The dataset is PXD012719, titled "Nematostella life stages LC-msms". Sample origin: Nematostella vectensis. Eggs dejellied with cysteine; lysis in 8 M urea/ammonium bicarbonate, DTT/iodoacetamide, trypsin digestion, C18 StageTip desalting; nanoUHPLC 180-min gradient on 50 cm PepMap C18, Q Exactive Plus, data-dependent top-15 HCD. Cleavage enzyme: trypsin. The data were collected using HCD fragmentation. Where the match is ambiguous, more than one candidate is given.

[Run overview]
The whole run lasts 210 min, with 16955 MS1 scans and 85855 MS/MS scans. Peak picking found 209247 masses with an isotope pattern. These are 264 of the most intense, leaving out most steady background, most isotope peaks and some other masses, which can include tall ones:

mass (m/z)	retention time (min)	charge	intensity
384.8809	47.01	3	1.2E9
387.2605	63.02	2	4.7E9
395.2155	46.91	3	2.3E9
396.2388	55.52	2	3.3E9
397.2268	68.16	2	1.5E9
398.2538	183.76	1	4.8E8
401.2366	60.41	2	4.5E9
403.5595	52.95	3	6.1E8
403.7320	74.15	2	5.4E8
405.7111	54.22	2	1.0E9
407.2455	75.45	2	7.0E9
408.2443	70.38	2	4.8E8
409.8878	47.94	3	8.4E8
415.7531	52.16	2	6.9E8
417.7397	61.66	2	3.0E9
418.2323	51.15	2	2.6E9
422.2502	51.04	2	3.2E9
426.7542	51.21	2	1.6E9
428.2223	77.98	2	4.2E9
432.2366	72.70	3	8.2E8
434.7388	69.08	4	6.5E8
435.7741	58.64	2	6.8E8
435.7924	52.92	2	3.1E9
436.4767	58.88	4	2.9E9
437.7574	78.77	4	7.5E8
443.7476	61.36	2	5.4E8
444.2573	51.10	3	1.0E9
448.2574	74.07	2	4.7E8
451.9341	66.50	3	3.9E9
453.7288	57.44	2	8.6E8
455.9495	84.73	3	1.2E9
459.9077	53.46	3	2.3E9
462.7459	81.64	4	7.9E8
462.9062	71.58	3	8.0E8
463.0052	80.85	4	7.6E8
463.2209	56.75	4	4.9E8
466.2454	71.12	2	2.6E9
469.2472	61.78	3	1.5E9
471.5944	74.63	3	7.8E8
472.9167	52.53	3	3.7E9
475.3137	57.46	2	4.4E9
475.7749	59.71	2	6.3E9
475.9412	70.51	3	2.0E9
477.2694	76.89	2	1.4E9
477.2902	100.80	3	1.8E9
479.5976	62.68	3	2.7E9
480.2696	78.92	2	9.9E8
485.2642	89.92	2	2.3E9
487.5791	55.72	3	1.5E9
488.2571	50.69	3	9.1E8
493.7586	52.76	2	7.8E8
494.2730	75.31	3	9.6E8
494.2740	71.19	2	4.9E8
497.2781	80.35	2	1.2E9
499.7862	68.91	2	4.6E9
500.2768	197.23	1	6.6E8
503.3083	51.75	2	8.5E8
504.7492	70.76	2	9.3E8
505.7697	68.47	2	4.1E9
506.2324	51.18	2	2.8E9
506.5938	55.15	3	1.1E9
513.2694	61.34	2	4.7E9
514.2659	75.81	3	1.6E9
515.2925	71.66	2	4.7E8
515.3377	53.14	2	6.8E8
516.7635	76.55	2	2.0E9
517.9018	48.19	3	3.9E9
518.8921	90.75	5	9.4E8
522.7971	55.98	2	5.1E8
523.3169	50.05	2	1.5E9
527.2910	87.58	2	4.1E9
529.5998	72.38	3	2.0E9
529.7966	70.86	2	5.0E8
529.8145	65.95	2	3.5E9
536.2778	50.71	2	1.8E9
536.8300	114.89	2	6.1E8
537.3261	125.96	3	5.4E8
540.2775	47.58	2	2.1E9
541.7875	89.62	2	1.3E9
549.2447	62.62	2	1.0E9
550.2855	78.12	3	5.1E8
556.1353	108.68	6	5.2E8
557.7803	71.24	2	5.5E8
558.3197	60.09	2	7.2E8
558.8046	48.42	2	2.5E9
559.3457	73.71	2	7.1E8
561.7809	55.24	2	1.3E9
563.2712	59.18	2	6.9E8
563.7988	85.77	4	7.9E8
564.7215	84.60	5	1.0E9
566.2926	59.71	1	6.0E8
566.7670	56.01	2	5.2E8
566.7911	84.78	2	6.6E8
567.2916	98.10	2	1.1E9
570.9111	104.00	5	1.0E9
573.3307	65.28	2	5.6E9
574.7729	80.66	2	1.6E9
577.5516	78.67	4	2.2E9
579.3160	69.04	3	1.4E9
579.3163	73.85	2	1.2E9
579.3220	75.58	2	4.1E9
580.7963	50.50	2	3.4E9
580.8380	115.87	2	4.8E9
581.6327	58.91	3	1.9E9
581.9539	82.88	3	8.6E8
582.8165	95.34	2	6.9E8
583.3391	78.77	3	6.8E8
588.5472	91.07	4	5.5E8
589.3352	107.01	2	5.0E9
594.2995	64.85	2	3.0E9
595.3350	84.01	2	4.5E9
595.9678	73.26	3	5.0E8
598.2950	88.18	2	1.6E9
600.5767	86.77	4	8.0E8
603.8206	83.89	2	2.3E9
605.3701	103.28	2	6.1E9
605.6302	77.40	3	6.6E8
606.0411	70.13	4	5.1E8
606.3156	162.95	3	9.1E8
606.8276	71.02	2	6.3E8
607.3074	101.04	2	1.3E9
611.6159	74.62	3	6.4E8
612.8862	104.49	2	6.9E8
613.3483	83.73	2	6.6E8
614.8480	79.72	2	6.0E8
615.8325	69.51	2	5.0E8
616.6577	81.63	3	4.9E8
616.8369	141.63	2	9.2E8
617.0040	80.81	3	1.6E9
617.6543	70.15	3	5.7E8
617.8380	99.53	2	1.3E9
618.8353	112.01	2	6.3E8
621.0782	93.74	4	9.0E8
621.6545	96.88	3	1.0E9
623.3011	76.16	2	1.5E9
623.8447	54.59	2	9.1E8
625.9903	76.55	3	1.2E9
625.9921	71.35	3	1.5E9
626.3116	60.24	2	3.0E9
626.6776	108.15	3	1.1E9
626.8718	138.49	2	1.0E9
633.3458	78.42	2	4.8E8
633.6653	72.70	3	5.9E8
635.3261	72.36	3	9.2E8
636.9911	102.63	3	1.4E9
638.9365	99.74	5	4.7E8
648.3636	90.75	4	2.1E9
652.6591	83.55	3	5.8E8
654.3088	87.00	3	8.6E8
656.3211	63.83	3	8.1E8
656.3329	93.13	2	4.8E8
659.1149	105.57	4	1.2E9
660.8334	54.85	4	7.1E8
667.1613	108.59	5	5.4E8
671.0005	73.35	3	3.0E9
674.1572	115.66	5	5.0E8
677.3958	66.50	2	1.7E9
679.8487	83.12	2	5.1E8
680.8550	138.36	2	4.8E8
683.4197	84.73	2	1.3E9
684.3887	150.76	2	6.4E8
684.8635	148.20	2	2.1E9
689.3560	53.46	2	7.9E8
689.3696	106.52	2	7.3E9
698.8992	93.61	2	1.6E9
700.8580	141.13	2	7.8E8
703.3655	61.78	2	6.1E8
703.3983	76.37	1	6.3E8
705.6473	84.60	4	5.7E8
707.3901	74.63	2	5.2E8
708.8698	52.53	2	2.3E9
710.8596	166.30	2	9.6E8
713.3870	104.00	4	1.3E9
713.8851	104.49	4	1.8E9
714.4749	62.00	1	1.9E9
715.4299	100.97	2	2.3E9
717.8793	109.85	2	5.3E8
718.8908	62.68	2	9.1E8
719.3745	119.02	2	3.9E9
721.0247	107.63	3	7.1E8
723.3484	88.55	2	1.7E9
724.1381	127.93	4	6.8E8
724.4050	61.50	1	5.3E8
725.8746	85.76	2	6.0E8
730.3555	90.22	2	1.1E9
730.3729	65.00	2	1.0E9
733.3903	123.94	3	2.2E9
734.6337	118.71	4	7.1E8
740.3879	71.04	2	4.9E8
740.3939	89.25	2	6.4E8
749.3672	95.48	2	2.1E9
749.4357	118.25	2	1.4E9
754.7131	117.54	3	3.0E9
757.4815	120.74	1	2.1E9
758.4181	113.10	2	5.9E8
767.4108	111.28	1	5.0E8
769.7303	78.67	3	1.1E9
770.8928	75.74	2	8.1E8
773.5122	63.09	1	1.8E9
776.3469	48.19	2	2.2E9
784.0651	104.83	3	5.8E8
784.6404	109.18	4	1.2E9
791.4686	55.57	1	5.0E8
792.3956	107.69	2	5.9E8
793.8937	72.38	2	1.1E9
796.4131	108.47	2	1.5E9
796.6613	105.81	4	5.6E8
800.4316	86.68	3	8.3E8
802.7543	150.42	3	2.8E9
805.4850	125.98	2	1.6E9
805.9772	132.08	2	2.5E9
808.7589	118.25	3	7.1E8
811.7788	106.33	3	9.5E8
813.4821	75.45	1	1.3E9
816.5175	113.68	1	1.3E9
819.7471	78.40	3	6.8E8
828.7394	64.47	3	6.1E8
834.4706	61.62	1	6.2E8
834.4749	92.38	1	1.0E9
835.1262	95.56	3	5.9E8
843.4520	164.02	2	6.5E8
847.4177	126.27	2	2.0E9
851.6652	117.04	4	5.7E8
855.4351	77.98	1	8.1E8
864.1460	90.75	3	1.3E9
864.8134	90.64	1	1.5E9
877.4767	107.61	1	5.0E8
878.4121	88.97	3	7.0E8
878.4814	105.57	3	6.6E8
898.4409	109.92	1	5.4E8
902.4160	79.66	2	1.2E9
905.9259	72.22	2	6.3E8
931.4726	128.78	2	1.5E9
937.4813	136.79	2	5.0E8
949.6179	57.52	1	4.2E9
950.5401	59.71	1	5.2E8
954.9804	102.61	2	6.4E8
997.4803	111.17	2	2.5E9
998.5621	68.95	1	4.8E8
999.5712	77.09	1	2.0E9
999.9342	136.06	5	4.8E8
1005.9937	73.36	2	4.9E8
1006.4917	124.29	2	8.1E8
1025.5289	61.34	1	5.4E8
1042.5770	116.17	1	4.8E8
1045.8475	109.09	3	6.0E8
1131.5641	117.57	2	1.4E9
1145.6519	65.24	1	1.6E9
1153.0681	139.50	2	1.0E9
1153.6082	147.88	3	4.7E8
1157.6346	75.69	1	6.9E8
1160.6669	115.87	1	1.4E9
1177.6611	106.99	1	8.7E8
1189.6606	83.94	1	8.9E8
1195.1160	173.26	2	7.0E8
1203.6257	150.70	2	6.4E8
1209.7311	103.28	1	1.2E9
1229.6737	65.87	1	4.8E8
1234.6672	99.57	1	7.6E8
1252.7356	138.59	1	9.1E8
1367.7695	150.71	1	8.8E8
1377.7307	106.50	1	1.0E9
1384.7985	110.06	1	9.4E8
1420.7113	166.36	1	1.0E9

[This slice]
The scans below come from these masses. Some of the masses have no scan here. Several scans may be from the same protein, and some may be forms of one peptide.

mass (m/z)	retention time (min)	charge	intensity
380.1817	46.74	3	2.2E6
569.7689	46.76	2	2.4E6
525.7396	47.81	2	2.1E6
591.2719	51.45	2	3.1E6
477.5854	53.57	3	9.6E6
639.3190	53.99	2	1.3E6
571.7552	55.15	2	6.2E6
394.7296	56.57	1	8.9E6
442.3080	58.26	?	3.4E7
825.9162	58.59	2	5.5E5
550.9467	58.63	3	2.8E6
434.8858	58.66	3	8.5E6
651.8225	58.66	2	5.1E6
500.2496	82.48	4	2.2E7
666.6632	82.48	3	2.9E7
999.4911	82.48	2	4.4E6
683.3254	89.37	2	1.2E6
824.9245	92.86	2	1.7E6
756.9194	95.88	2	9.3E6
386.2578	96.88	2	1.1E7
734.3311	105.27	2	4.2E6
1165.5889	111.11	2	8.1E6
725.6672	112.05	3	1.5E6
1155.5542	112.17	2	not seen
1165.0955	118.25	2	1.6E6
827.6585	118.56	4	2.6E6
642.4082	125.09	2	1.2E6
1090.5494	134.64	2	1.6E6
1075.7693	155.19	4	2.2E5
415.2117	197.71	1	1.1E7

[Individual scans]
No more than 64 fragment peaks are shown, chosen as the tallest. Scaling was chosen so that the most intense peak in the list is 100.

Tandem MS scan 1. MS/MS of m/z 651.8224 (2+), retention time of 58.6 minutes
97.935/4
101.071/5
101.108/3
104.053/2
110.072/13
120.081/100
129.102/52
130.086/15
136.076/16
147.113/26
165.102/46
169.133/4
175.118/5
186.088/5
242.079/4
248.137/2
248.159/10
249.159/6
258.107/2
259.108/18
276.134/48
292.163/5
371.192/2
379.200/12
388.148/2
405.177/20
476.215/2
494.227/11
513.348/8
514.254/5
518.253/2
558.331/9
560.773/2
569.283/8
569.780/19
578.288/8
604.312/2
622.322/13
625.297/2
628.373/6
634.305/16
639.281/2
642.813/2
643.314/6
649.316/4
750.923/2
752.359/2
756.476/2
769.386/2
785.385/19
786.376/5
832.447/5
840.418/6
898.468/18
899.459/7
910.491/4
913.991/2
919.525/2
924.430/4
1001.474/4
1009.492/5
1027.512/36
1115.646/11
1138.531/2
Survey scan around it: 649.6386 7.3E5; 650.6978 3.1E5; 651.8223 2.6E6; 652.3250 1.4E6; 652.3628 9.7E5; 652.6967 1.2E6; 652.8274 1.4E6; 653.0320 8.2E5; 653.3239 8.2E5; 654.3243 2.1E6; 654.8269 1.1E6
Fragment matches: 101.07 (immonium Q), 101.11 (immonium K), 104.05 (immonium M), 120.08 (immonium F), 129.10 (y1-H2O), 130.09 (y1-NH3), 136.08 (immonium Y), 147.11 (y1), 248.14 (a2), 248.16 (y2), 258.11 (QE internal), 259.11 (b2-NH3), 276.13 (b2), 292.16 (YK internal), 371.19 (QEL internal), 379.20 (y3), 388.15 (b3-NH3), 405.18 (b3), 476.22 (y4-H2O), 494.23 (y4), 514.25 (y8++), 569.28 (y9-H2O++), 569.78 (y9-NH3++), 578.29 (y9++), 604.31 (y5-H2O), 622.32 (y5), 642.81 (precursor-H2O++), 643.31 (precursor-NH3++), 785.39 (y6), 898.47 (y7), 1009.49 (y8-H2O), 1027.51 (y8), 1138.53 (b9-H2O)
Proposed sequence: FQELYKDMTK
Match confidence: 99%
Could also be: none
Source protein: Angiotensin-converting enzyme (NEMVEDRAFT_v1g240958, A7RVF2)

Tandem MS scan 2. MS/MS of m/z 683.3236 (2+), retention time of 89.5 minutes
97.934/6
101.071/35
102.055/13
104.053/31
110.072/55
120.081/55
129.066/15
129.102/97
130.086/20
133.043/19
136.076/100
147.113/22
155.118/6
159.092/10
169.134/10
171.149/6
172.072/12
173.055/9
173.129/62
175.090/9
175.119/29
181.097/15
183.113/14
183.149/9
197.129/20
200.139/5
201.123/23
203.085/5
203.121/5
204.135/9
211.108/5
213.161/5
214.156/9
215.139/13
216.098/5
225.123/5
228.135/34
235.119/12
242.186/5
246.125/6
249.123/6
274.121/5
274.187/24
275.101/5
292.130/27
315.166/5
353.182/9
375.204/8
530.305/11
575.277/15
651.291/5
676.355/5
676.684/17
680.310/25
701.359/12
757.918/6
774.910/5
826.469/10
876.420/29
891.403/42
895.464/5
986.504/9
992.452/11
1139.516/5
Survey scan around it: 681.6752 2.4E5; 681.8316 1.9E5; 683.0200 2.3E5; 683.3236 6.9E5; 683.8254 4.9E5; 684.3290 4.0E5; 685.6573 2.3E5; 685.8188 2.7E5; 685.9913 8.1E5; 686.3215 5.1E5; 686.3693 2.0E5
Fragment matches: no ion series assigned
Proposed sequence: no reliable match

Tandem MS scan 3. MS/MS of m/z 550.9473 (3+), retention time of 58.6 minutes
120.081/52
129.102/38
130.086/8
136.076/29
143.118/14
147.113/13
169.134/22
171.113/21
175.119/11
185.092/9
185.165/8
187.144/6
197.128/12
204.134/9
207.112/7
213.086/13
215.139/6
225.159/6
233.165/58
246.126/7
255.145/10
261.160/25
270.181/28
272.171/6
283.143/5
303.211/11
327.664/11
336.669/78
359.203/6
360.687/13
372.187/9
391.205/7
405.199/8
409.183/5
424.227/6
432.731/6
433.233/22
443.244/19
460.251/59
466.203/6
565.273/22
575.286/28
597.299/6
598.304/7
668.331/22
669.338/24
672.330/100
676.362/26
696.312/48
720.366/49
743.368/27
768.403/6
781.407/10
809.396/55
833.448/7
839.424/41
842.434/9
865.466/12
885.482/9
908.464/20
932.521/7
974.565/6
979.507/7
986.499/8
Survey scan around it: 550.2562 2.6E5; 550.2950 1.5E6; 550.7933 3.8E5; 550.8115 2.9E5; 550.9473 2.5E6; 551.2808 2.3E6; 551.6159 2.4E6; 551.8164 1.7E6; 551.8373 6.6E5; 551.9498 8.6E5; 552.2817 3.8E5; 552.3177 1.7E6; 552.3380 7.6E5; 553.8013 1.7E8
Fragment matches: 143.12 (VA-CO internal), 171.11 (VA internal), 175.12 (y1), 185.09 (SP internal), 213.09 (PD internal), 255.15 (y2-NH3), 272.17 (y2), 283.14 (b6++), 327.66 (y6-H2O++), 336.67 (y6++), 359.20 (y3), 372.19 (y7++), 405.20 (b8++), 409.18 (b4), 460.25 (y4), 466.20 (b5), 565.27 (b6), 672.33 (y6), 696.31 (b7), 743.37 (y7), 781.41 (a8), 809.40 (b8), 842.43 (y8), 908.46 (b9), 979.51 (b10)
Proposed sequence: AAEHGVMIVAPDTSPR
Match confidence: 99%
Could also be: none
Source protein: S-formylglutathione hydrolase (NEMVEDRAFT_v1g243067, A7S5U3)

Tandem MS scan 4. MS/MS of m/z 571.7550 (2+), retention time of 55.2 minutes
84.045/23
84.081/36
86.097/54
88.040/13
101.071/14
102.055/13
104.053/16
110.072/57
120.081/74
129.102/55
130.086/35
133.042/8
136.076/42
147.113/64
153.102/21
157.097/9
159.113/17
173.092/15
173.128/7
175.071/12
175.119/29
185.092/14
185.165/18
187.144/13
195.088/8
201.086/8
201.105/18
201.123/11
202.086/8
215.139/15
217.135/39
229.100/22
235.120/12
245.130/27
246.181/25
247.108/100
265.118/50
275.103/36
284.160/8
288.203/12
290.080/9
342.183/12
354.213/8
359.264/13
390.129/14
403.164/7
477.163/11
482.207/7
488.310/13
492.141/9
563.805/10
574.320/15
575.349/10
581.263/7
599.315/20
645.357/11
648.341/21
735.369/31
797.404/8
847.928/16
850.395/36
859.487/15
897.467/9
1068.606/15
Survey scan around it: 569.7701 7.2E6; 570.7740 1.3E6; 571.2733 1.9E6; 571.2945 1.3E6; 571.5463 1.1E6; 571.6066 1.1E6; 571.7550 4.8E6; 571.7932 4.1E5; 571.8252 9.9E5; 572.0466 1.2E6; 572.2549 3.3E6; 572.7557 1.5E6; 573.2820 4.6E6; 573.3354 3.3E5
Fragment matches: 84.05 (immonium E-H2O), 84.08 (immonium K-NH3), 86.10 (immonium L/I), 88.04 (immonium D), 102.06 (a1), 129.10 (y1-H2O), 130.09 (y1-NH3), 133.04 (immonium C(cam)), 136.08 (immonium Y), 147.11 (y1), 246.18 (y2), 265.12 (a2), 275.10 (b2-H2O), 359.26 (y3), 390.13 (b3-H2O), 403.16 (C[+57.0215]EL internal), 477.16 (b4-H2O), 488.31 (y4), 492.14 (DSC[+57.0215]E internal), 648.34 (y5), 735.37 (y6), 850.40 (y7)
Proposed sequence: EYDSC[+57.0215]ELVK
Match confidence: 99%
Could also be: none
Source protein: S-formylglutathione hydrolase (NEMVEDRAFT_v1g243067, A7S5U3)

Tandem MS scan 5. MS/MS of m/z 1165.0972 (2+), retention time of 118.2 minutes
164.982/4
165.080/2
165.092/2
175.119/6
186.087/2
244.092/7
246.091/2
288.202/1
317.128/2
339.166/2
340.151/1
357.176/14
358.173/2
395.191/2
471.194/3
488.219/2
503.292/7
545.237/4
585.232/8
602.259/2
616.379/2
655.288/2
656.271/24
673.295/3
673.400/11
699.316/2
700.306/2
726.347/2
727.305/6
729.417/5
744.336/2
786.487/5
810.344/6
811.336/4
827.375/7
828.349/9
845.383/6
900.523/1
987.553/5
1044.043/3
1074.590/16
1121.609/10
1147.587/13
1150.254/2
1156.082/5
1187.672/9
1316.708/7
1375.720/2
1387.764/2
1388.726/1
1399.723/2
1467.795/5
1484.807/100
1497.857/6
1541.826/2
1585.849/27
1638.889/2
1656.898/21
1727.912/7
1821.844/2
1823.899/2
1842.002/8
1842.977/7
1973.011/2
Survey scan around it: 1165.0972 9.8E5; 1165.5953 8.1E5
Fragment matches: 175.12 (y1), 186.09 (NA internal), 244.09 (b2), 246.09 (MN internal), 288.20 (y2), 317.13 (MNA internal), 339.17 (b3-H2O), 340.15 (b3-NH3), 357.18 (b3), 358.17 (NAAT internal), 471.19 (b4-NH3), 488.22 (b4), 503.29 (y4), 585.23 (b5-NH3), 602.26 (b5), 616.38 (y5), 655.29 (b6-H2O), 656.27 (b6-NH3), 673.30 (b6), 673.40 (y6), 727.31 (b7-NH3), 744.34 (b7), 786.49 (y7), 827.38 (b8-H2O), 828.35 (b8-NH3), 845.38 (b8), 900.52 (y8), 987.55 (y9), 1074.59 (y10), 1156.08 (precursor-H2O++), 1187.67 (y11), 1316.71 (y12), 1387.76 (y13), 1467.80 (y14-NH3), 1484.81 (y14), 1585.85 (y15), 1638.89 (y16-H2O), 1656.90 (y16), 1727.91 (y17), 1973.01 (y19)
Proposed sequence: QDLMNAATPAEISSNLGLNTIR
Match confidence: 99%
Could also be: none
Source protein: ADP-ribosylation factor-like protein 3 (NEMVEDRAFT_v1g218041, A7SVC4)

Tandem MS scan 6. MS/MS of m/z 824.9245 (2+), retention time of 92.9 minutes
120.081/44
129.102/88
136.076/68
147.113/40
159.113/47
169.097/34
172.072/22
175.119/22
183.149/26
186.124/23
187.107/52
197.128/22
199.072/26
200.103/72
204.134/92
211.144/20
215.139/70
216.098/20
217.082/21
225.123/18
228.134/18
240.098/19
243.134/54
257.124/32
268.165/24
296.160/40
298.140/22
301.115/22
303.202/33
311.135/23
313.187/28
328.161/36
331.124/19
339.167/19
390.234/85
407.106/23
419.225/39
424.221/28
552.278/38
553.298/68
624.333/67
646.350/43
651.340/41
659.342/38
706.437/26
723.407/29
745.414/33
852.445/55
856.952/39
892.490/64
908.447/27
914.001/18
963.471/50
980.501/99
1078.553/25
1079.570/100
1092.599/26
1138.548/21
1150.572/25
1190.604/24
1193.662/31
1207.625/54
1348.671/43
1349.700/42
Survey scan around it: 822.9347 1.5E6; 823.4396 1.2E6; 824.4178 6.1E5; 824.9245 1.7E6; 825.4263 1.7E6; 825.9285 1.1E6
Fragment matches: 129.10 (y1-H2O), 136.08 (immonium Y), 147.11 (y1), 186.12 (y2-H2O), 187.11 (y2-NH3), 200.10 (AQ internal), 204.13 (y2), 215.14 (a2), 225.12 (b2-H2O), 228.13 (QV internal), 243.13 (b2), 257.12 (QQ internal), 296.16 (b3-H2O), 303.20 (y3), 313.19 (LAQ internal), 328.16 (AQQ internal), 390.23 (y4), 424.22 (b4-H2O), 552.28 (b5-H2O), 553.30 (y5), 624.33 (y6), 651.34 (b6-H2O), 659.34 (y12-H2O++), 723.41 (y7), 852.45 (y8), 908.45 (b8-H2O), 963.47 (y9-NH3), 980.50 (y9), 1078.55 (b10-H2O), 1079.57 (y10), 1190.60 (y11-NH3), 1207.63 (y11)
Proposed sequence: ELAQQVQEVAYSVGK
Match confidence: 90%
Could also be: none
Source protein: RNA helicase (NEMVEDRAFT_v1g114611, A7SDX5)

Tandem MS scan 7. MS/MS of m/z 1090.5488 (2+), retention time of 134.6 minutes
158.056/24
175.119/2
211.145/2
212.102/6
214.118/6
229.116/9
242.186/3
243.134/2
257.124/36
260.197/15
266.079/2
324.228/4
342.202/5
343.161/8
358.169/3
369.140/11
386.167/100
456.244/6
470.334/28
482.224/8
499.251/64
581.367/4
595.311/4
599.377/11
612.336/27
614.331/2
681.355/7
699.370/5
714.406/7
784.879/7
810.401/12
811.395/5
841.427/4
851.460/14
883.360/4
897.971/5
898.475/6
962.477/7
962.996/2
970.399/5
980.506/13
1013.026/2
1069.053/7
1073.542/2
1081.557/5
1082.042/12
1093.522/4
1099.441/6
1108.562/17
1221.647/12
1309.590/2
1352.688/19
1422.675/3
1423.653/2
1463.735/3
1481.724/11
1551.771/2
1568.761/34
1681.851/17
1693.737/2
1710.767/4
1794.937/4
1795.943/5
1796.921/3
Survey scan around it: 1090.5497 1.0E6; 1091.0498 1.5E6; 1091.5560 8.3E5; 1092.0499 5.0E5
Fragment matches: 158.06 (b1), 211.15 (PI internal), 242.19 (y2-H2O), 243.13 (EL internal), 257.12 (b2), 260.20 (y2), 324.23 (PIL internal), 342.20 (VEL internal), 358.17 (a3), 369.14 (b3-NH3), 386.17 (b3), 470.33 (y4), 482.22 (b4-NH3), 499.25 (b4), 581.37 (y5-H2O), 595.31 (b5-NH3), 599.38 (y5), 612.34 (b5), 681.36 (b6-H2O), 699.37 (b6), 714.41 (y6), 784.88 (y13++), 810.40 (b7-H2O), 841.43 (y14++), 851.46 (y7), 897.97 (y15++), 898.48 (y15++ iso1), 980.51 (y8), 1082.04 (precursor-NH3++), 1108.56 (y9), 1221.65 (y10), 1352.69 (y11), 1481.72 (y12), 1568.76 (y13), 1681.85 (y14), 1693.74 (b14-NH3), 1710.77 (b14), 1794.94 (y15), 1795.94 (y15 iso1)
Proposed sequence: [+43.0058]-NVELLSEMIQEHDEPILK
Match confidence: 80%
Could also be: none
Source protein: Nucleosome assembly protein 1-like 1 (NEMVEDRAFT_v1g236778, A7RZK7), if the peptide is right

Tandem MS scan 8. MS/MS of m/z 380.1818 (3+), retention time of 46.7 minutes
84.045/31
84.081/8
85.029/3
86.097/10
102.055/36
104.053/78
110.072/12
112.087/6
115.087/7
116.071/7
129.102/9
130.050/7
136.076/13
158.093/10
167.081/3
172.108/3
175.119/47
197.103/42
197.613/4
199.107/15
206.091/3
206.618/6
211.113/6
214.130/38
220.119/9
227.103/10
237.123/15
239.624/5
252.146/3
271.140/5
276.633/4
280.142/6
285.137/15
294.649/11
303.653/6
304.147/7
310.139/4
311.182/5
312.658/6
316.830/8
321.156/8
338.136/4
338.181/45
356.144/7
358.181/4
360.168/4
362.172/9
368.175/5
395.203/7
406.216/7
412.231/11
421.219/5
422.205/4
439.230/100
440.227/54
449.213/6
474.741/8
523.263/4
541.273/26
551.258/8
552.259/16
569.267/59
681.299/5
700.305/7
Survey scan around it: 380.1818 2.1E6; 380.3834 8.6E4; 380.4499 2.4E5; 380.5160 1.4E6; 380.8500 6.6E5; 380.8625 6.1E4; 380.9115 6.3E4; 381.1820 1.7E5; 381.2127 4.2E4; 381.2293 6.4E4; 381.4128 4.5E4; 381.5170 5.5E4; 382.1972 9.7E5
Fragment matches: 84.05 (immonium E-H2O), 102.06 (immonium E), 104.05 (immonium M), 112.09 (immonium R-NH3), 136.08 (immonium Y), 158.09 (y1-NH3), 175.12 (y1), 197.10 (b2-NH3), 199.11 (PE-CO internal), 211.11 (y3-H2O++), 214.13 (b2), 220.12 (y3++), 227.10 (PE internal), 276.63 (y4-H2O++), 285.14 (b5++), 311.18 (b3), 321.16 (y2-NH3), 338.14 (PEE-H2O internal), 338.18 (y2), 356.14 (PEE internal), 412.23 (a4), 421.22 (y3-H2O), 422.21 (y3-NH3), 439.23 (y3), 440.23 (b4), 541.27 (a5), 551.26 (b5-H2O), 552.26 (y4-H2O), 569.27 (b5), 681.30 (y5-H2O), 700.31 (b6)
Proposed sequence: GRPEEMTYR
Match confidence: 99%
Could also be: none
Source protein: Angiotensin-converting enzyme (NEMVEDRAFT_v1g240958, A7RVF2)

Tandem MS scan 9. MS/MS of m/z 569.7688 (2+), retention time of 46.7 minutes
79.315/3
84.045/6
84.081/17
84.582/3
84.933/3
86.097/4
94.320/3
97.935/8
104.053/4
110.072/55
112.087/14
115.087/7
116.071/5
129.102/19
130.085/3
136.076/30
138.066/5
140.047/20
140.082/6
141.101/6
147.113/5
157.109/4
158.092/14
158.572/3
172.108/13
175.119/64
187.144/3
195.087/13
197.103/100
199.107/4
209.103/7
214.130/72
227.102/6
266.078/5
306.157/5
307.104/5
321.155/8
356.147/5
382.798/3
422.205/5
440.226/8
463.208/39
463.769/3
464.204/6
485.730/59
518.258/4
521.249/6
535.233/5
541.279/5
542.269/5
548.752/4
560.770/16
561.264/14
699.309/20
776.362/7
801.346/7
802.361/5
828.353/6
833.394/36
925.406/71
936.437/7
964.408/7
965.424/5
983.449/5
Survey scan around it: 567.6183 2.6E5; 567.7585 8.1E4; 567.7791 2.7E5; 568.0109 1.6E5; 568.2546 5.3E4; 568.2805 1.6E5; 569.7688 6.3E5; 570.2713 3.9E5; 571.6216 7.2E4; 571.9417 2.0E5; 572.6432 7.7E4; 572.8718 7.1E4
The same neutral mass as scan 8, in a different charge state and at about the same time. Shared peaks include scan 8's b2, b4 and y1.
Fragment matches: 84.05 (immonium E-H2O), 104.05 (immonium M), 112.09 (immonium R-NH3), 136.08 (immonium Y), 157.11 (y1-H2O), 158.09 (y1-NH3), 175.12 (y1), 197.10 (b2-NH3), 199.11 (PE-CO internal), 214.13 (b2), 227.10 (PE internal), 321.16 (y2-NH3), 356.15 (PEE internal), 422.21 (y3-NH3), 440.23 (b4), 463.21 (y7++), 560.77 (precursor-H2O++), 561.26 (precursor-NH3++), 699.31 (y5), 801.35 (b7), 828.35 (y6), 925.41 (y7), 964.41 (b8)
Proposed sequence: GRPEEMTYR
Match confidence: 99%
Could also be: none
Source protein: Angiotensin-converting enzyme (NEMVEDRAFT_v1g240958, A7RVF2)

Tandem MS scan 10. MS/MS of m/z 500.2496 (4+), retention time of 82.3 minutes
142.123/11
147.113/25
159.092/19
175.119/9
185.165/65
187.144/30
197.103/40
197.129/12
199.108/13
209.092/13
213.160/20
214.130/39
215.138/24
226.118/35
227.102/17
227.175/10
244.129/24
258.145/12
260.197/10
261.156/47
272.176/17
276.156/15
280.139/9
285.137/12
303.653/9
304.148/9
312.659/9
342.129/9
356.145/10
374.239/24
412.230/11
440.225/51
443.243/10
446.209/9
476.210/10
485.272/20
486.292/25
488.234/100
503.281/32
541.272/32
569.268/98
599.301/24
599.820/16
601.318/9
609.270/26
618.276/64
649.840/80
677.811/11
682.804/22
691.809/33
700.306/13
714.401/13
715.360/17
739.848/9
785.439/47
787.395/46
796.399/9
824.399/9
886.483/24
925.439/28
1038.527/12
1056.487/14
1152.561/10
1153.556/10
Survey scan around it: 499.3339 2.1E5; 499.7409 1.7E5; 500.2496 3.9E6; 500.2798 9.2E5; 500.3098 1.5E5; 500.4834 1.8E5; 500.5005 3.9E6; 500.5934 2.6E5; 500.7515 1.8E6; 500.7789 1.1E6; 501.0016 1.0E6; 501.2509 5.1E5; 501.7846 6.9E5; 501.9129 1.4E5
Against scan 8, the neutral mass is about 859.45 Da heavier. The peaks in common include scan 8's b2, b4, b5, b5++ and b6. Moved by the same mass, divided by the ion's charge: scan 8's y3++ to 649.84 (y10++ here).
Fragment matches: 147.11 (y1), 197.10 (b2-NH3), 199.11 (PE-CO internal), 209.09 (PE-H2O internal), 214.13 (b2), 227.10 (PE internal), 244.13 (y2-NH3), 261.16 (y2), 285.14 (b5++), 356.15 (PEE internal), 374.24 (y3), 412.23 (a4), 440.23 (b4), 485.27 (y4-H2O), 503.28 (y4), 541.27 (a5), 569.27 (b5), 609.27 (b10-H2O++), 618.28 (b10++), 649.84 (y10++), 682.80 (b11-H2O++), 691.81 (b11++), 700.31 (b6), 715.36 (y11++)
Proposed sequence: GRPEEMTYRDFLELNK
Match confidence: 99%
Could also be: none
Source protein: Angiotensin-converting enzyme (NEMVEDRAFT_v1g240958, A7RVF2)

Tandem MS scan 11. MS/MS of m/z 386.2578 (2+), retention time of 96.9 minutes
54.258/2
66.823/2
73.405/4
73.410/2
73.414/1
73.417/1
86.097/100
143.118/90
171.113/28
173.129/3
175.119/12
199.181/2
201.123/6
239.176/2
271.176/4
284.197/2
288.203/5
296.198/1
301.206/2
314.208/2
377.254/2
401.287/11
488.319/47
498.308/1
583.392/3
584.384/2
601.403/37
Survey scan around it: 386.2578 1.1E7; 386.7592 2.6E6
Fragment matches: 86.10 (immonium L/I), 143.12 (a2), 171.11 (b2), 173.13 (LS-CO internal), 175.12 (y1), 201.12 (LS internal), 271.18 (y2-NH3), 284.20 (b3), 288.20 (y2), 296.20 (LLS-H2O internal), 301.21 (y5++), 314.21 (LLS internal), 377.25 (precursor-H2O++), 401.29 (y3), 488.32 (y4), 583.39 (y5-H2O), 601.40 (y5)
Proposed sequence: GLLSLLR
Match confidence: 65%
Could also be: GLLSILR (30%)
Source protein: ADP-ribosylation factor-like protein 3 (NEMVEDRAFT_v1g218041, A7SVC4)

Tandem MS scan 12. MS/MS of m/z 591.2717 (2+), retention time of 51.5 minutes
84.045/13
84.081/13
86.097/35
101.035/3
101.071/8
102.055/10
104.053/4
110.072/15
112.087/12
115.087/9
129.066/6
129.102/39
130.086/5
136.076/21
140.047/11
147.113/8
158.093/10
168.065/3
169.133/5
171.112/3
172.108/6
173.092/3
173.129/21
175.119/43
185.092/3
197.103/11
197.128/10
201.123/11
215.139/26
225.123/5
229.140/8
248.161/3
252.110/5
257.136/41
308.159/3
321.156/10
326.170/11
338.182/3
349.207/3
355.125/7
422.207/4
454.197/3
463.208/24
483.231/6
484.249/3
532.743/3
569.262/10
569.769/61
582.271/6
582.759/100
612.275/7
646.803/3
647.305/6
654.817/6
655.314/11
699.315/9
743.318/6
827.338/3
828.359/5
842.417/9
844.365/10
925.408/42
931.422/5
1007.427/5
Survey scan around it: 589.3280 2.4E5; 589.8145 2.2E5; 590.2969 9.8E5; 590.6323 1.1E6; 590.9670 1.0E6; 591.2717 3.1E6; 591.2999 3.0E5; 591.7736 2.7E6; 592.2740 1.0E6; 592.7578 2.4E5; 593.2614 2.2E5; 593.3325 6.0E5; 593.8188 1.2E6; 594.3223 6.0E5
Compared with scan 8, this peptide measures about 43.01 Da heavier. The peaks in common include that scan's y1 and y2. Moved by the same mass: scan 8's b2 to 257.14, b4 to 483.23, b5 to 612.28, b6 to 743.32.
Fragment matches: 84.05 (immonium E-H2O), 101.04 (b1), 102.06 (immonium E), 104.05 (immonium M), 112.09 (immonium R-NH3), 136.08 (immonium Y), 158.09 (y1-NH3), 175.12 (y1), 229.14 (a2), 257.14 (b2), 321.16 (y2-NH3), 338.18 (y2), 422.21 (y3-NH3), 454.20 (y7-H2O++), 463.21 (y7++), 483.23 (b4), 532.74 (y8-NH3++), 582.27 (precursor-H2O++), 582.76 (precursor-NH3++), 612.28 (b5), 699.32 (y5), 743.32 (b6), 827.34 (b7-NH3), 828.36 (y6), 844.37 (b7), 925.41 (y7), 1007.43 (b8)
Proposed sequence: [+43.0058]-GRPEEMTYR
Match confidence: 70%
Could also be: none
Source protein: Angiotensin-converting enzyme (NEMVEDRAFT_v1g240958, A7RVF2), if the peptide is right

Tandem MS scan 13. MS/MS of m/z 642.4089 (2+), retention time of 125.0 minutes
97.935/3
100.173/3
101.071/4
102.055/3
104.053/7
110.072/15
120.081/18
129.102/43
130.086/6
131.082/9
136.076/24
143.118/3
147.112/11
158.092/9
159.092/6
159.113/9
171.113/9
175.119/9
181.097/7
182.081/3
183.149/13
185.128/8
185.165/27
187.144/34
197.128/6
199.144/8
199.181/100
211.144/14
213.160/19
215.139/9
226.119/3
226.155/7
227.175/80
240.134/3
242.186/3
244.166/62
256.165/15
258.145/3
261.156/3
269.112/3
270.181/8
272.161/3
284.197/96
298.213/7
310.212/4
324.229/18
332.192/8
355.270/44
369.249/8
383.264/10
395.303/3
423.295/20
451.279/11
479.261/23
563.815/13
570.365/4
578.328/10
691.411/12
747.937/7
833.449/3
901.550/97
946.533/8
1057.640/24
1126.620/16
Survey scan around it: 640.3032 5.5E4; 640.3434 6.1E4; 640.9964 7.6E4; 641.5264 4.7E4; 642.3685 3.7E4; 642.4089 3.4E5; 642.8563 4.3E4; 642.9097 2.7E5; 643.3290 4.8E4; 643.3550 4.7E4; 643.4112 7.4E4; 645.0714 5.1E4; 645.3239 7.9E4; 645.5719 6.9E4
Fragment matches: 120.08 (immonium F), 129.10 (y1-H2O), 130.09 (y1-NH3), 143.12 (IG-CO internal), 147.11 (y1), 171.11 (IG internal), 183.15 (PL-CO internal), 185.17 (LV-CO internal), 197.13 (VP internal), 199.18 (a2), 211.14 (PL internal), 213.16 (LV internal), 227.18 (b2), 261.16 (y2), 270.18 (IGV internal), 284.20 (b3), 310.21 (VPL internal), 324.23 (PLL internal), 332.19 (y3), 355.27 (a4), 383.26 (b4), 423.30 (VPLL internal), 451.28 (y8++), 479.26 (y4), 570.37 (PLLVF internal), 578.33 (y5), 691.41 (y6), 901.55 (y8), 1057.64 (y10)
Proposed sequence: LIGVPLLVFANK
Match confidence: 99%
Could also be: none
Source protein: ADP-ribosylation factor-like protein 3 (NEMVEDRAFT_v1g218041, A7SVC4)

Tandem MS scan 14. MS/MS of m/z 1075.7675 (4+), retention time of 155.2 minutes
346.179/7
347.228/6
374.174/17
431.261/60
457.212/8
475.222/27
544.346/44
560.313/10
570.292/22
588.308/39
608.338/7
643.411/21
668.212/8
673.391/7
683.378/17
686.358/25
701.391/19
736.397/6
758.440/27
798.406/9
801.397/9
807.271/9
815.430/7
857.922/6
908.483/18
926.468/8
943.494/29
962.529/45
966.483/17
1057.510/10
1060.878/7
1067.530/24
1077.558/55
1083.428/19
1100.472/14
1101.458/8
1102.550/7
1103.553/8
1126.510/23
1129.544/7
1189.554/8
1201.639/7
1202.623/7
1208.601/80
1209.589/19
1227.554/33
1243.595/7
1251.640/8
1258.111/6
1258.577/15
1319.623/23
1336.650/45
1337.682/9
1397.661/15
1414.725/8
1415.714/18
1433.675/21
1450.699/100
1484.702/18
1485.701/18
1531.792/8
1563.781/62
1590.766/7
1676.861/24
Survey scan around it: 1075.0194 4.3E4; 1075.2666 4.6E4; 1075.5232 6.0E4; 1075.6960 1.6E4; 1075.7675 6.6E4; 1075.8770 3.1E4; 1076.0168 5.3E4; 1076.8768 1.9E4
Fragment matches: 347.23 (y3), 608.34 (y5), 668.21 (b5), 736.40 (y6), 807.27 (b7-NH3), 966.48 (y8), 1083.43 (b9-NH3), 1100.47 (b9), 1102.55 (b20++), 1126.51 (y9), 1227.55 (y10), 1397.66 (y12), 1450.70 (b25++), 1484.70 (y13), 1485.70 (y13 iso1), 1590.77 (y28-NH3++)
Proposed sequence: C[+57.0215]DMNFGVYIPPQAASEKVPVFYWLSGLTC[+57.0215]TEQNFVTK via the M+3 peak
Match confidence: 85%
Could also be: none
Source protein: S-formylglutathione hydrolase (NEMVEDRAFT_v1g243067, A7S5U3)

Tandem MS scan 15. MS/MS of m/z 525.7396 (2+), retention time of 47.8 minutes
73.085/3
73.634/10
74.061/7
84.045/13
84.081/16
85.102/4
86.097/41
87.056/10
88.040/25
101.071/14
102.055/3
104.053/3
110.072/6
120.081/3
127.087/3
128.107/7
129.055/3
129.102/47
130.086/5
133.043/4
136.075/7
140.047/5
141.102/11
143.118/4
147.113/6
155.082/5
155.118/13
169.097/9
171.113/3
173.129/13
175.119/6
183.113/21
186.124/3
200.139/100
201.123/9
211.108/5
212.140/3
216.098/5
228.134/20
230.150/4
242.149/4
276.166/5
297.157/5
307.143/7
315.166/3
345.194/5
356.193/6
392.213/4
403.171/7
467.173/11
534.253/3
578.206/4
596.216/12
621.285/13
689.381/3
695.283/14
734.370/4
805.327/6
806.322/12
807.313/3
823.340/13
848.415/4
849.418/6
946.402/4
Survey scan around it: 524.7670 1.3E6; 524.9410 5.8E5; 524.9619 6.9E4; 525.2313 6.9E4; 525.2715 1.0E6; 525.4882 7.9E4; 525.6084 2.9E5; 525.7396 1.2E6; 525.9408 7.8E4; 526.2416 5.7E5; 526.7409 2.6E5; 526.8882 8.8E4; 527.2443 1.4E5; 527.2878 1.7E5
Fragment matches: 84.05 (immonium E-H2O), 84.08 (immonium K-NH3), 86.10 (immonium L/I), 87.06 (a1), 101.07 (immonium Q), 102.06 (immonium E), 129.10 (y1-H2O), 130.09 (y1-NH3), 133.04 (immonium C(cam)), 147.11 (y1), 200.14 (a2), 211.11 (b2-NH3), 228.13 (b2), 242.15 (IQ internal), 307.14 (y2), 356.19 (b3), 403.17 (y6-H2O++), 467.17 (y3), 578.21 (y4-H2O), 596.22 (y4), 695.28 (y5), 805.33 (y6-H2O), 806.32 (y6-NH3), 823.34 (y6)
Proposed sequence: NIQVEC[+57.0215]C[+57.0215]K
Match confidence: 99%
Could also be: none
Source protein: Nucleosome assembly protein 1-like 1 (NEMVEDRAFT_v1g236778, A7RZK7)
Likely also present: VTNLSEETR (2+, m/z 524.77): 175.12 (y1), 201.12 (b2), 276.17 (y2), 315.17 (b3), 534.25 (y4), 621.29 (y5), 734.37 (y6), 848.42 (y7)

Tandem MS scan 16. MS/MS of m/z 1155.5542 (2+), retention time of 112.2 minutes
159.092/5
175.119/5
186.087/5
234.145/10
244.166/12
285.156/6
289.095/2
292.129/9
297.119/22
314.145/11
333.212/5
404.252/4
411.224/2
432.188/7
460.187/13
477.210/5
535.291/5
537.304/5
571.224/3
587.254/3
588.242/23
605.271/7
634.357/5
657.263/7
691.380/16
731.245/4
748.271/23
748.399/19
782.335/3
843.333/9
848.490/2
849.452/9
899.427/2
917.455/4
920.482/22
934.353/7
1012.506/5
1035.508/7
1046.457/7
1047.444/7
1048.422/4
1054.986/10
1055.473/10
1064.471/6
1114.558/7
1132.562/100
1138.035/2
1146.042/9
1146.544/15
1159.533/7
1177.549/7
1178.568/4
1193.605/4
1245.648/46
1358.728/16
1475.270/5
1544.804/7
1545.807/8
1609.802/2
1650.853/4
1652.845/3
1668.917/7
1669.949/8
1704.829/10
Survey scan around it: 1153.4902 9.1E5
Fragment matches: 159.09 (immonium W), 186.09 (b2), 234.15 (y2), 289.10 (QC[+57.0215] internal), 292.13 (QY internal), 297.12 (b3-NH3), 314.15 (b3), 333.21 (y3), 460.19 (b4-NH3), 477.21 (b4), 537.30 (y5), 587.25 (b5-H2O), 588.24 (b5-NH3), 605.27 (b5), 691.38 (y7), 748.27 (b6-NH3), 748.40 (y8), 849.45 (y9), 920.48 (y10), 934.35 (b7-NH3), 1035.51 (y11), 1046.46 (b8-H2O), 1047.44 (b8-NH3), 1064.47 (b8), 1114.56 (y12-H2O), 1132.56 (y12), 1146.04 (precursor-H2O++), 1146.54 (precursor-NH3++), 1159.53 (b9-H2O), 1177.55 (b9), 1245.65 (y13), 1358.73 (y14), 1544.80 (y15), 1545.81 (y15 iso1), 1704.83 (y16)
Proposed sequence: QGQYQC[+57.0215]WILPDATGPGGFVSK via the M+1 peak
Match confidence: 99%
Could also be: none
Source protein: Ig-like domain-containing protein (NEMVEDRAFT_v1g246644, A7SPS1)

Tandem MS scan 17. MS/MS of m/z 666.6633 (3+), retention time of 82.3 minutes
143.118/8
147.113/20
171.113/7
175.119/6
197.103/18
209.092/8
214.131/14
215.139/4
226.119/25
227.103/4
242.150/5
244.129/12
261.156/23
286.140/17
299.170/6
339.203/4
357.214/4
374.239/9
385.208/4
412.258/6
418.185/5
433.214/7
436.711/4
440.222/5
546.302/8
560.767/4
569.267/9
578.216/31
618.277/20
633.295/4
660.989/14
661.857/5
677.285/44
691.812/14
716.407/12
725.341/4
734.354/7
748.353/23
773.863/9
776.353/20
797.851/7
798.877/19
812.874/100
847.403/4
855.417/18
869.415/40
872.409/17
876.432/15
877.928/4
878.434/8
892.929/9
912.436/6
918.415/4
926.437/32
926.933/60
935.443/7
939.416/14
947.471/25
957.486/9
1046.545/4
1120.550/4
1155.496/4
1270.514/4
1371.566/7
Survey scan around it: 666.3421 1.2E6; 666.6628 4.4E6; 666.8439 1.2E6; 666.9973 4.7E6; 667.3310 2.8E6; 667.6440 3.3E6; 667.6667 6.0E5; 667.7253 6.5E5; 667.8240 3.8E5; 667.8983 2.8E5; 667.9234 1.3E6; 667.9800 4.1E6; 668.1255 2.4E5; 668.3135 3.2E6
The same neutral mass as scan 10, at another charge and at about the same time. The peaks in common include that scan's b2, b4, b5, b10++, b11++, y1, y2 and y3.
Fragment matches: 147.11 (y1), 197.10 (b2-NH3), 209.09 (PE-H2O internal), 214.13 (b2), 227.10 (PE internal), 244.13 (y2-NH3), 261.16 (y2), 357.21 (y3-NH3), 374.24 (y3), 440.22 (b4), 560.77 (b9++), 569.27 (b5), 618.28 (b10++), 660.99 (precursor-NH3+++), 691.81 (b11++), 748.35 (b12++), 812.87 (b13++), 869.42 (b14++), 892.93 (y14++), 926.44 (b15++), 926.93 (b15++ iso1)
Proposed sequence: GRPEEMTYRDFLELNK
Match confidence: 99%
Could also be: none
Source protein: Angiotensin-converting enzyme (NEMVEDRAFT_v1g240958, A7RVF2)
Likely also present: GDLVAC[+57.0215]GILSGNR (2+, m/z 666.34): 175.12 (y1), 286.14 (b3), 385.21 (b4), 433.21 (y4), 546.30 (y5), 716.41 (y7), 876.43 (y8), 947.47 (y9), 1046.55 (y10)

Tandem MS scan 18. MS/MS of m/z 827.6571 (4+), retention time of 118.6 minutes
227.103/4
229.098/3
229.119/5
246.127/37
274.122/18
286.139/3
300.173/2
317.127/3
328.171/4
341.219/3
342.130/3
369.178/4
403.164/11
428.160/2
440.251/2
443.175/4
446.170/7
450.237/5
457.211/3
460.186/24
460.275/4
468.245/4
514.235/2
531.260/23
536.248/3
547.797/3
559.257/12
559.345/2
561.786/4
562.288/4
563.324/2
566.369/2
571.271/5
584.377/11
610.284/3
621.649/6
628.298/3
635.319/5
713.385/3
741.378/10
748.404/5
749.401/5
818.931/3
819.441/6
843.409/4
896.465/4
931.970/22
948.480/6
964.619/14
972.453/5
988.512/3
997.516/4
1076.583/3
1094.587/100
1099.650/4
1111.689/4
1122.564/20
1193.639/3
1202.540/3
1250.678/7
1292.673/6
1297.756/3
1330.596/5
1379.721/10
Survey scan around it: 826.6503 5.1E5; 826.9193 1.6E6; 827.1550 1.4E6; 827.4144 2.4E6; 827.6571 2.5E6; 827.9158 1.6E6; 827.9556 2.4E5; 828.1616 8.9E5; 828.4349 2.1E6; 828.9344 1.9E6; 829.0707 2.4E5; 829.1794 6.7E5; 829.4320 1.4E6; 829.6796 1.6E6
Fragment matches: 229.12 (b2), 450.24 (y4), 561.79 (y9++), 562.29 (y9++ iso1), 563.32 (y5), 621.65 (y16+++), 741.38 (y25++++), 749.40 (y6), 818.93 (y14++), 843.41 (b7), 896.47 (y7), 931.97 (y16++), 972.45 (b8), 988.51 (y17++), 1122.56 (y9), 1202.54 (b10), 1292.67 (y11), 1330.60 (b11)
Proposed sequence: IDDEEKIETEQLPEDTKGIPEFWLTAMK via the M+2 peak
Match confidence: 90%
Could also be: none
Source protein: Nucleosome assembly protein 1-like 1 (NEMVEDRAFT_v1g236778, A7RZK7)

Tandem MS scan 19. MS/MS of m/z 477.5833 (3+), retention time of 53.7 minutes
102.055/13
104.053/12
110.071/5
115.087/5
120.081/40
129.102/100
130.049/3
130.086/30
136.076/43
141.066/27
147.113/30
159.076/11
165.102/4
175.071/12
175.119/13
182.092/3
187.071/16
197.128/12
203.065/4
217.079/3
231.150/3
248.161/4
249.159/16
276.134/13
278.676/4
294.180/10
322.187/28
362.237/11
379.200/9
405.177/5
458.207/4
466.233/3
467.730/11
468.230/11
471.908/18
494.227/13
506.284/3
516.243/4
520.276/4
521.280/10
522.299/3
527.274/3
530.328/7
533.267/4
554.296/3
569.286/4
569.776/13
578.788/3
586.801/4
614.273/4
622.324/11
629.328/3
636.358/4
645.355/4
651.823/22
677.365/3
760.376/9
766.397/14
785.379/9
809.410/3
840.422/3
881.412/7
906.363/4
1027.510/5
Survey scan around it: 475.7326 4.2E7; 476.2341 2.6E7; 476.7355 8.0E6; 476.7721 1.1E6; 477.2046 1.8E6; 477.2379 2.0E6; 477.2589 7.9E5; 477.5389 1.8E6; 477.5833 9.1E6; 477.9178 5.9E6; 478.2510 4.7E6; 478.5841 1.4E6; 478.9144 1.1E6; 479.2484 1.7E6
Compared with scan 1, this peptide measures about 128.10 Da heavier. Shared peaks include scan 1's y1, y2, y3, y4, y5, y6 and y8. Moved by the same mass: scan 1's b3 to 533.27 (b4 here).
Fragment matches: 102.06 (immonium E), 104.05 (immonium M), 120.08 (immonium F), 129.10 (y1-H2O), 130.09 (y1-NH3), 136.08 (immonium Y), 147.11 (y1), 248.16 (y2), 379.20 (y3), 405.18 (FQE internal), 471.91 (precursor-NH3+++), 494.23 (y4), 516.24 (b4-NH3), 520.28 (LYKD internal), 533.27 (b4), 569.29 (y9-H2O++), 569.78 (y9-NH3++), 622.32 (y5), 629.33 (b5-NH3), 651.82 (y10++), 785.38 (y6), 809.41 (b6), 1027.51 (y8)
Proposed sequence: KFQELYKDMTK
Match confidence: 99%
Could also be: none
Source protein: Angiotensin-converting enzyme (NEMVEDRAFT_v1g240958, A7RVF2)

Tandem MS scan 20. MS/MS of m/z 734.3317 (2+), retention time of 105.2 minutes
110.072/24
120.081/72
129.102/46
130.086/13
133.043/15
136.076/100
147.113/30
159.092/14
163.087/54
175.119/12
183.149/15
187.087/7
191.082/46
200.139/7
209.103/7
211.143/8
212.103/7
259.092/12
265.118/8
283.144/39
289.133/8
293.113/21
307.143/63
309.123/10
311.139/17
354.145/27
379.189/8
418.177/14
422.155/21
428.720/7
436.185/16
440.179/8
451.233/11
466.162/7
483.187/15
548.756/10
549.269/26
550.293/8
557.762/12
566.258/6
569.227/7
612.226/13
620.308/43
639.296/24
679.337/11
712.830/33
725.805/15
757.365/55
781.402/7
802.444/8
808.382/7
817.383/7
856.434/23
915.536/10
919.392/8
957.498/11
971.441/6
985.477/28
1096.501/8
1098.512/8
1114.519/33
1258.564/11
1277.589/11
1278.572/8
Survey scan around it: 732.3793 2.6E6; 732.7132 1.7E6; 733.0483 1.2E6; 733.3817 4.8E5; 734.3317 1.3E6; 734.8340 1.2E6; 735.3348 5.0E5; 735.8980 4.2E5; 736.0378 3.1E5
Fragment matches: 110.07 (immonium H), 120.08 (immonium F), 129.10 (y1-H2O), 130.09 (y1-NH3), 133.04 (immonium C(cam)), 136.08 (immonium Y), 147.11 (y1), 163.09 (a1), 191.08 (b1), 209.10 (HA internal), 259.09 (EE internal), 265.12 (YE-CO internal), 289.13 (y2-H2O), 293.11 (YE internal), 307.14 (y2), 354.15 (b2), 379.19 (y6++), 418.18 (y3-H2O), 422.16 (YEE internal), 428.72 (y7++), 436.19 (y3), 451.23 (HALE internal), 483.19 (b3), 548.76 (y9-H2O++), 549.27 (y4), 557.76 (y9++), 612.23 (b4), 620.31 (y5), 639.30 (y10++), 757.37 (y6), 856.43 (y7), 919.39 (b7), 985.48 (y8), 1096.50 (y9-H2O), 1114.52 (y9), 1277.59 (y10)
Proposed sequence: [+43.0058]-FYEEVHALEC[+57.0215]K
Match confidence: 90%
Could also be: none
Source protein: Nucleosome assembly protein 1-like 1 (NEMVEDRAFT_v1g236778, A7RZK7)

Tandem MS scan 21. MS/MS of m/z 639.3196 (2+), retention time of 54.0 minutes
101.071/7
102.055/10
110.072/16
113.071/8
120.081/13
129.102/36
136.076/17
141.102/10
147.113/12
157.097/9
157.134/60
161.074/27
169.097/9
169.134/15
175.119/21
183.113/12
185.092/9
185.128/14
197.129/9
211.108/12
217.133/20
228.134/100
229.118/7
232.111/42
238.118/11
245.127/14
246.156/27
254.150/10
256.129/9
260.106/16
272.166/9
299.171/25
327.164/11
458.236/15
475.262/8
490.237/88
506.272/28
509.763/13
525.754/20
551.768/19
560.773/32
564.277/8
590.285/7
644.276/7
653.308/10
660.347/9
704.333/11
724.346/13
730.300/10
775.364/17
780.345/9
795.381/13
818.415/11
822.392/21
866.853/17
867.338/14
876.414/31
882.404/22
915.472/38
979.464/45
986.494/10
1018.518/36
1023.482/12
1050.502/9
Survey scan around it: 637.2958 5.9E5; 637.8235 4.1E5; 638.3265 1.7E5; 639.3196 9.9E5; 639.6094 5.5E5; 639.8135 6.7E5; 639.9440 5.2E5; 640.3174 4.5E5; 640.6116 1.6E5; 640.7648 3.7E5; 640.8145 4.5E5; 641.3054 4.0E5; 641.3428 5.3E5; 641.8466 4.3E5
Fragment matches: 136.08 (immonium Y), 175.12 (y1), 211.11 (b2-NH3), 228.13 (b2), 238.12 (APS-H2O internal), 246.16 (y2), 256.13 (APS internal), 299.17 (b3), 327.16 (APSA internal), 458.24 (y9-CH4SO++), 490.24 (y9++), 506.27 (y4), 525.75 (y10++), 653.31 (y5), 660.35 (y6-CH4SO), 724.35 (y6), 795.38 (y7), 818.42 (y8-CH4SO), 915.47 (y9-CH4SO), 979.46 (y9), 1050.50 (y10)
Proposed sequence: LNAPSAAM[+15.9949]PYAR
Match confidence: 99%
Could also be: none
Source protein: Angiotensin-converting enzyme (NEMVEDRAFT_v1g240958, A7RVF2)

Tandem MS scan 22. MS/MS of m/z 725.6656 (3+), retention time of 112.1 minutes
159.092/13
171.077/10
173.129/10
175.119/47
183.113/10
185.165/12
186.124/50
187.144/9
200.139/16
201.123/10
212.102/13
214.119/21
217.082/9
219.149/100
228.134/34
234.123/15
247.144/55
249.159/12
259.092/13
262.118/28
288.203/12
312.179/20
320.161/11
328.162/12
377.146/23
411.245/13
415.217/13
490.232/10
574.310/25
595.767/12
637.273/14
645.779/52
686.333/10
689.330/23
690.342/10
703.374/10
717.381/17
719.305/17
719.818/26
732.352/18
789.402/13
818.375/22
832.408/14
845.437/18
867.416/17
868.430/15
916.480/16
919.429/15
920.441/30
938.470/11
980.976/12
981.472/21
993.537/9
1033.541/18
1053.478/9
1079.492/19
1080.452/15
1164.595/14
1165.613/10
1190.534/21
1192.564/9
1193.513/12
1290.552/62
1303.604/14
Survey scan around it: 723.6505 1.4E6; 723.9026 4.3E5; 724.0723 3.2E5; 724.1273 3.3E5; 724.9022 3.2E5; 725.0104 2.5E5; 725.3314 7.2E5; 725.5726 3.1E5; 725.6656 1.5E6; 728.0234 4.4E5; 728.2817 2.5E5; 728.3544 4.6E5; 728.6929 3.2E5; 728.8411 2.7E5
Fragment matches: 175.12 (y1), 219.15 (a2), 247.14 (b2), 312.18 (y2), 377.15 (NFD internal), 411.25 (y3), 490.23 (INFD internal), 574.31 (y4), 637.27 (y10-NH3++), 645.78 (y10++), 689.33 (y5), 719.31 (y11++), 818.38 (y6), 919.43 (y7), 1193.51 (y9), 1290.55 (y10)
Proposed sequence: FVINFDFPNC[+57.0215]TEDYVHR via the M+2 peak
Match confidence: 95%
Could also be: none
Source protein: RNA helicase (NEMVEDRAFT_v1g114611, A7SDX5)

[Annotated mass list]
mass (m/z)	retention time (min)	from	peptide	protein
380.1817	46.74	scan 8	GRPEEMTYR	Angiotensin-converting enzyme (A7RVF2)
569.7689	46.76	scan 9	GRPEEMTYR	Angiotensin-converting enzyme (A7RVF2)
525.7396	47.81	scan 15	NIQVEC[+57.0215]C[+57.0215]K	Nucleosome assembly protein 1-like 1 (A7RZK7)
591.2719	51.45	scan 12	[+43.0058]-GRPEEMTYR (uncertain)	Angiotensin-converting enzyme (A7RVF2), if the peptide is right
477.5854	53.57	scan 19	KFQELYKDMTK	Angiotensin-converting enzyme (A7RVF2)
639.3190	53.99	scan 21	LNAPSAAM[+15.9949]PYAR	Angiotensin-converting enzyme (A7RVF2)
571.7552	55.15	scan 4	EYDSC[+57.0215]ELVK	S-formylglutathione hydrolase (A7S5U3)
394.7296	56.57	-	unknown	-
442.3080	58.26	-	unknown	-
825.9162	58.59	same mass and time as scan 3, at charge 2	AAEHGVMIVAPDTSPR	S-formylglutathione hydrolase (A7S5U3)
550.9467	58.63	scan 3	AAEHGVMIVAPDTSPR	S-formylglutathione hydrolase (A7S5U3)
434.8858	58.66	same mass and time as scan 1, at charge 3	FQELYKDMTK	Angiotensin-converting enzyme (A7RVF2)
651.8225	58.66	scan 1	FQELYKDMTK	Angiotensin-converting enzyme (A7RVF2)
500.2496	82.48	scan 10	GRPEEMTYRDFLELNK	Angiotensin-converting enzyme (A7RVF2)
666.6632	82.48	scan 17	GRPEEMTYRDFLELNK	Angiotensin-converting enzyme (A7RVF2)
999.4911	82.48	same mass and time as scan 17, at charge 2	GRPEEMTYRDFLELNK	Angiotensin-converting enzyme (A7RVF2)
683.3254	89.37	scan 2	unknown	-
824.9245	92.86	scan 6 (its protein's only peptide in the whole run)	ELAQQVQEVAYSVGK	RNA helicase (A7SDX5) (rests on one peptide)
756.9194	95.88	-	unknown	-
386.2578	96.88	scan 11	GLLSLLR (I or L uncertain)	ADP-ribosylation factor-like protein 3 (A7SVC4)
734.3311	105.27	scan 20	[+43.0058]-FYEEVHALEC[+57.0215]K	Nucleosome assembly protein 1-like 1 (A7RZK7)
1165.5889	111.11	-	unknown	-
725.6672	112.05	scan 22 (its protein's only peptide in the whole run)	FVINFDFPNC[+57.0215]TEDYVHR via the M+2 peak	RNA helicase (A7SDX5) (rests on one peptide)
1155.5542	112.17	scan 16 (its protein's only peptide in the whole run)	QGQYQC[+57.0215]WILPDATGPGGFVSK via the M+1 peak	Ig-like domain-containing protein (A7SPS1) (rests on one peptide)
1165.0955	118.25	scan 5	QDLMNAATPAEISSNLGLNTIR	ADP-ribosylation factor-like protein 3 (A7SVC4)
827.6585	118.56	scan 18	IDDEEKIETEQLPEDTKGIPEFWLTAMK via the M+2 peak	Nucleosome assembly protein 1-like 1 (A7RZK7)
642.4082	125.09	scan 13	LIGVPLLVFANK	ADP-ribosylation factor-like protein 3 (A7SVC4)
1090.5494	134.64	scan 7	[+43.0058]-NVELLSEMIQEHDEPILK (uncertain)	Nucleosome assembly protein 1-like 1 (A7RZK7), if the peptide is right
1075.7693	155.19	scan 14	C[+57.0215]DMNFGVYIPPQAASEKVPVFYWLSGLTC[+57.0215]TEQNFVTK via the M+3 peak	S-formylglutathione hydrolase (A7S5U3)
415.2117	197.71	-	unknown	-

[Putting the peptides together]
- Scans 1, 8, 9, 10, 17, 19 and 21: 5 peptides of Angiotensin-converting enzyme (NEMVEDRAFT_v1g240958, A7RVF2). These scans cover residues 58-69 and 103-129 of its 372 residues. Scan 12 may belong here too.
- Scans 3, 4 and 14: 3 peptides of S-formylglutathione hydrolase (NEMVEDRAFT_v1g243067, A7S5U3). These scans cover residues 28-64, 71-86 and 201-209 of its 279 residues.
- Scans 5, 11 and 13: 3 peptides of ADP-ribosylation factor-like protein 3 (NEMVEDRAFT_v1g218041, A7SVC4). These scans cover residues 2-8 and 117-150 of its 181 residues.
- Scans 6 and 22: 2 peptides of RNA helicase (NEMVEDRAFT_v1g114611, A7SDX5). These scans cover residues 142-156 and 376-392 of its 446 residues.
- Scans 15, 18 and 20: 3 peptides of Nucleosome assembly protein 1-like 1 (NEMVEDRAFT_v1g236778, A7RZK7). These scans cover residues 72-79, 84-94 and 157-184 of its 412 residues. Scan 7 may belong here too.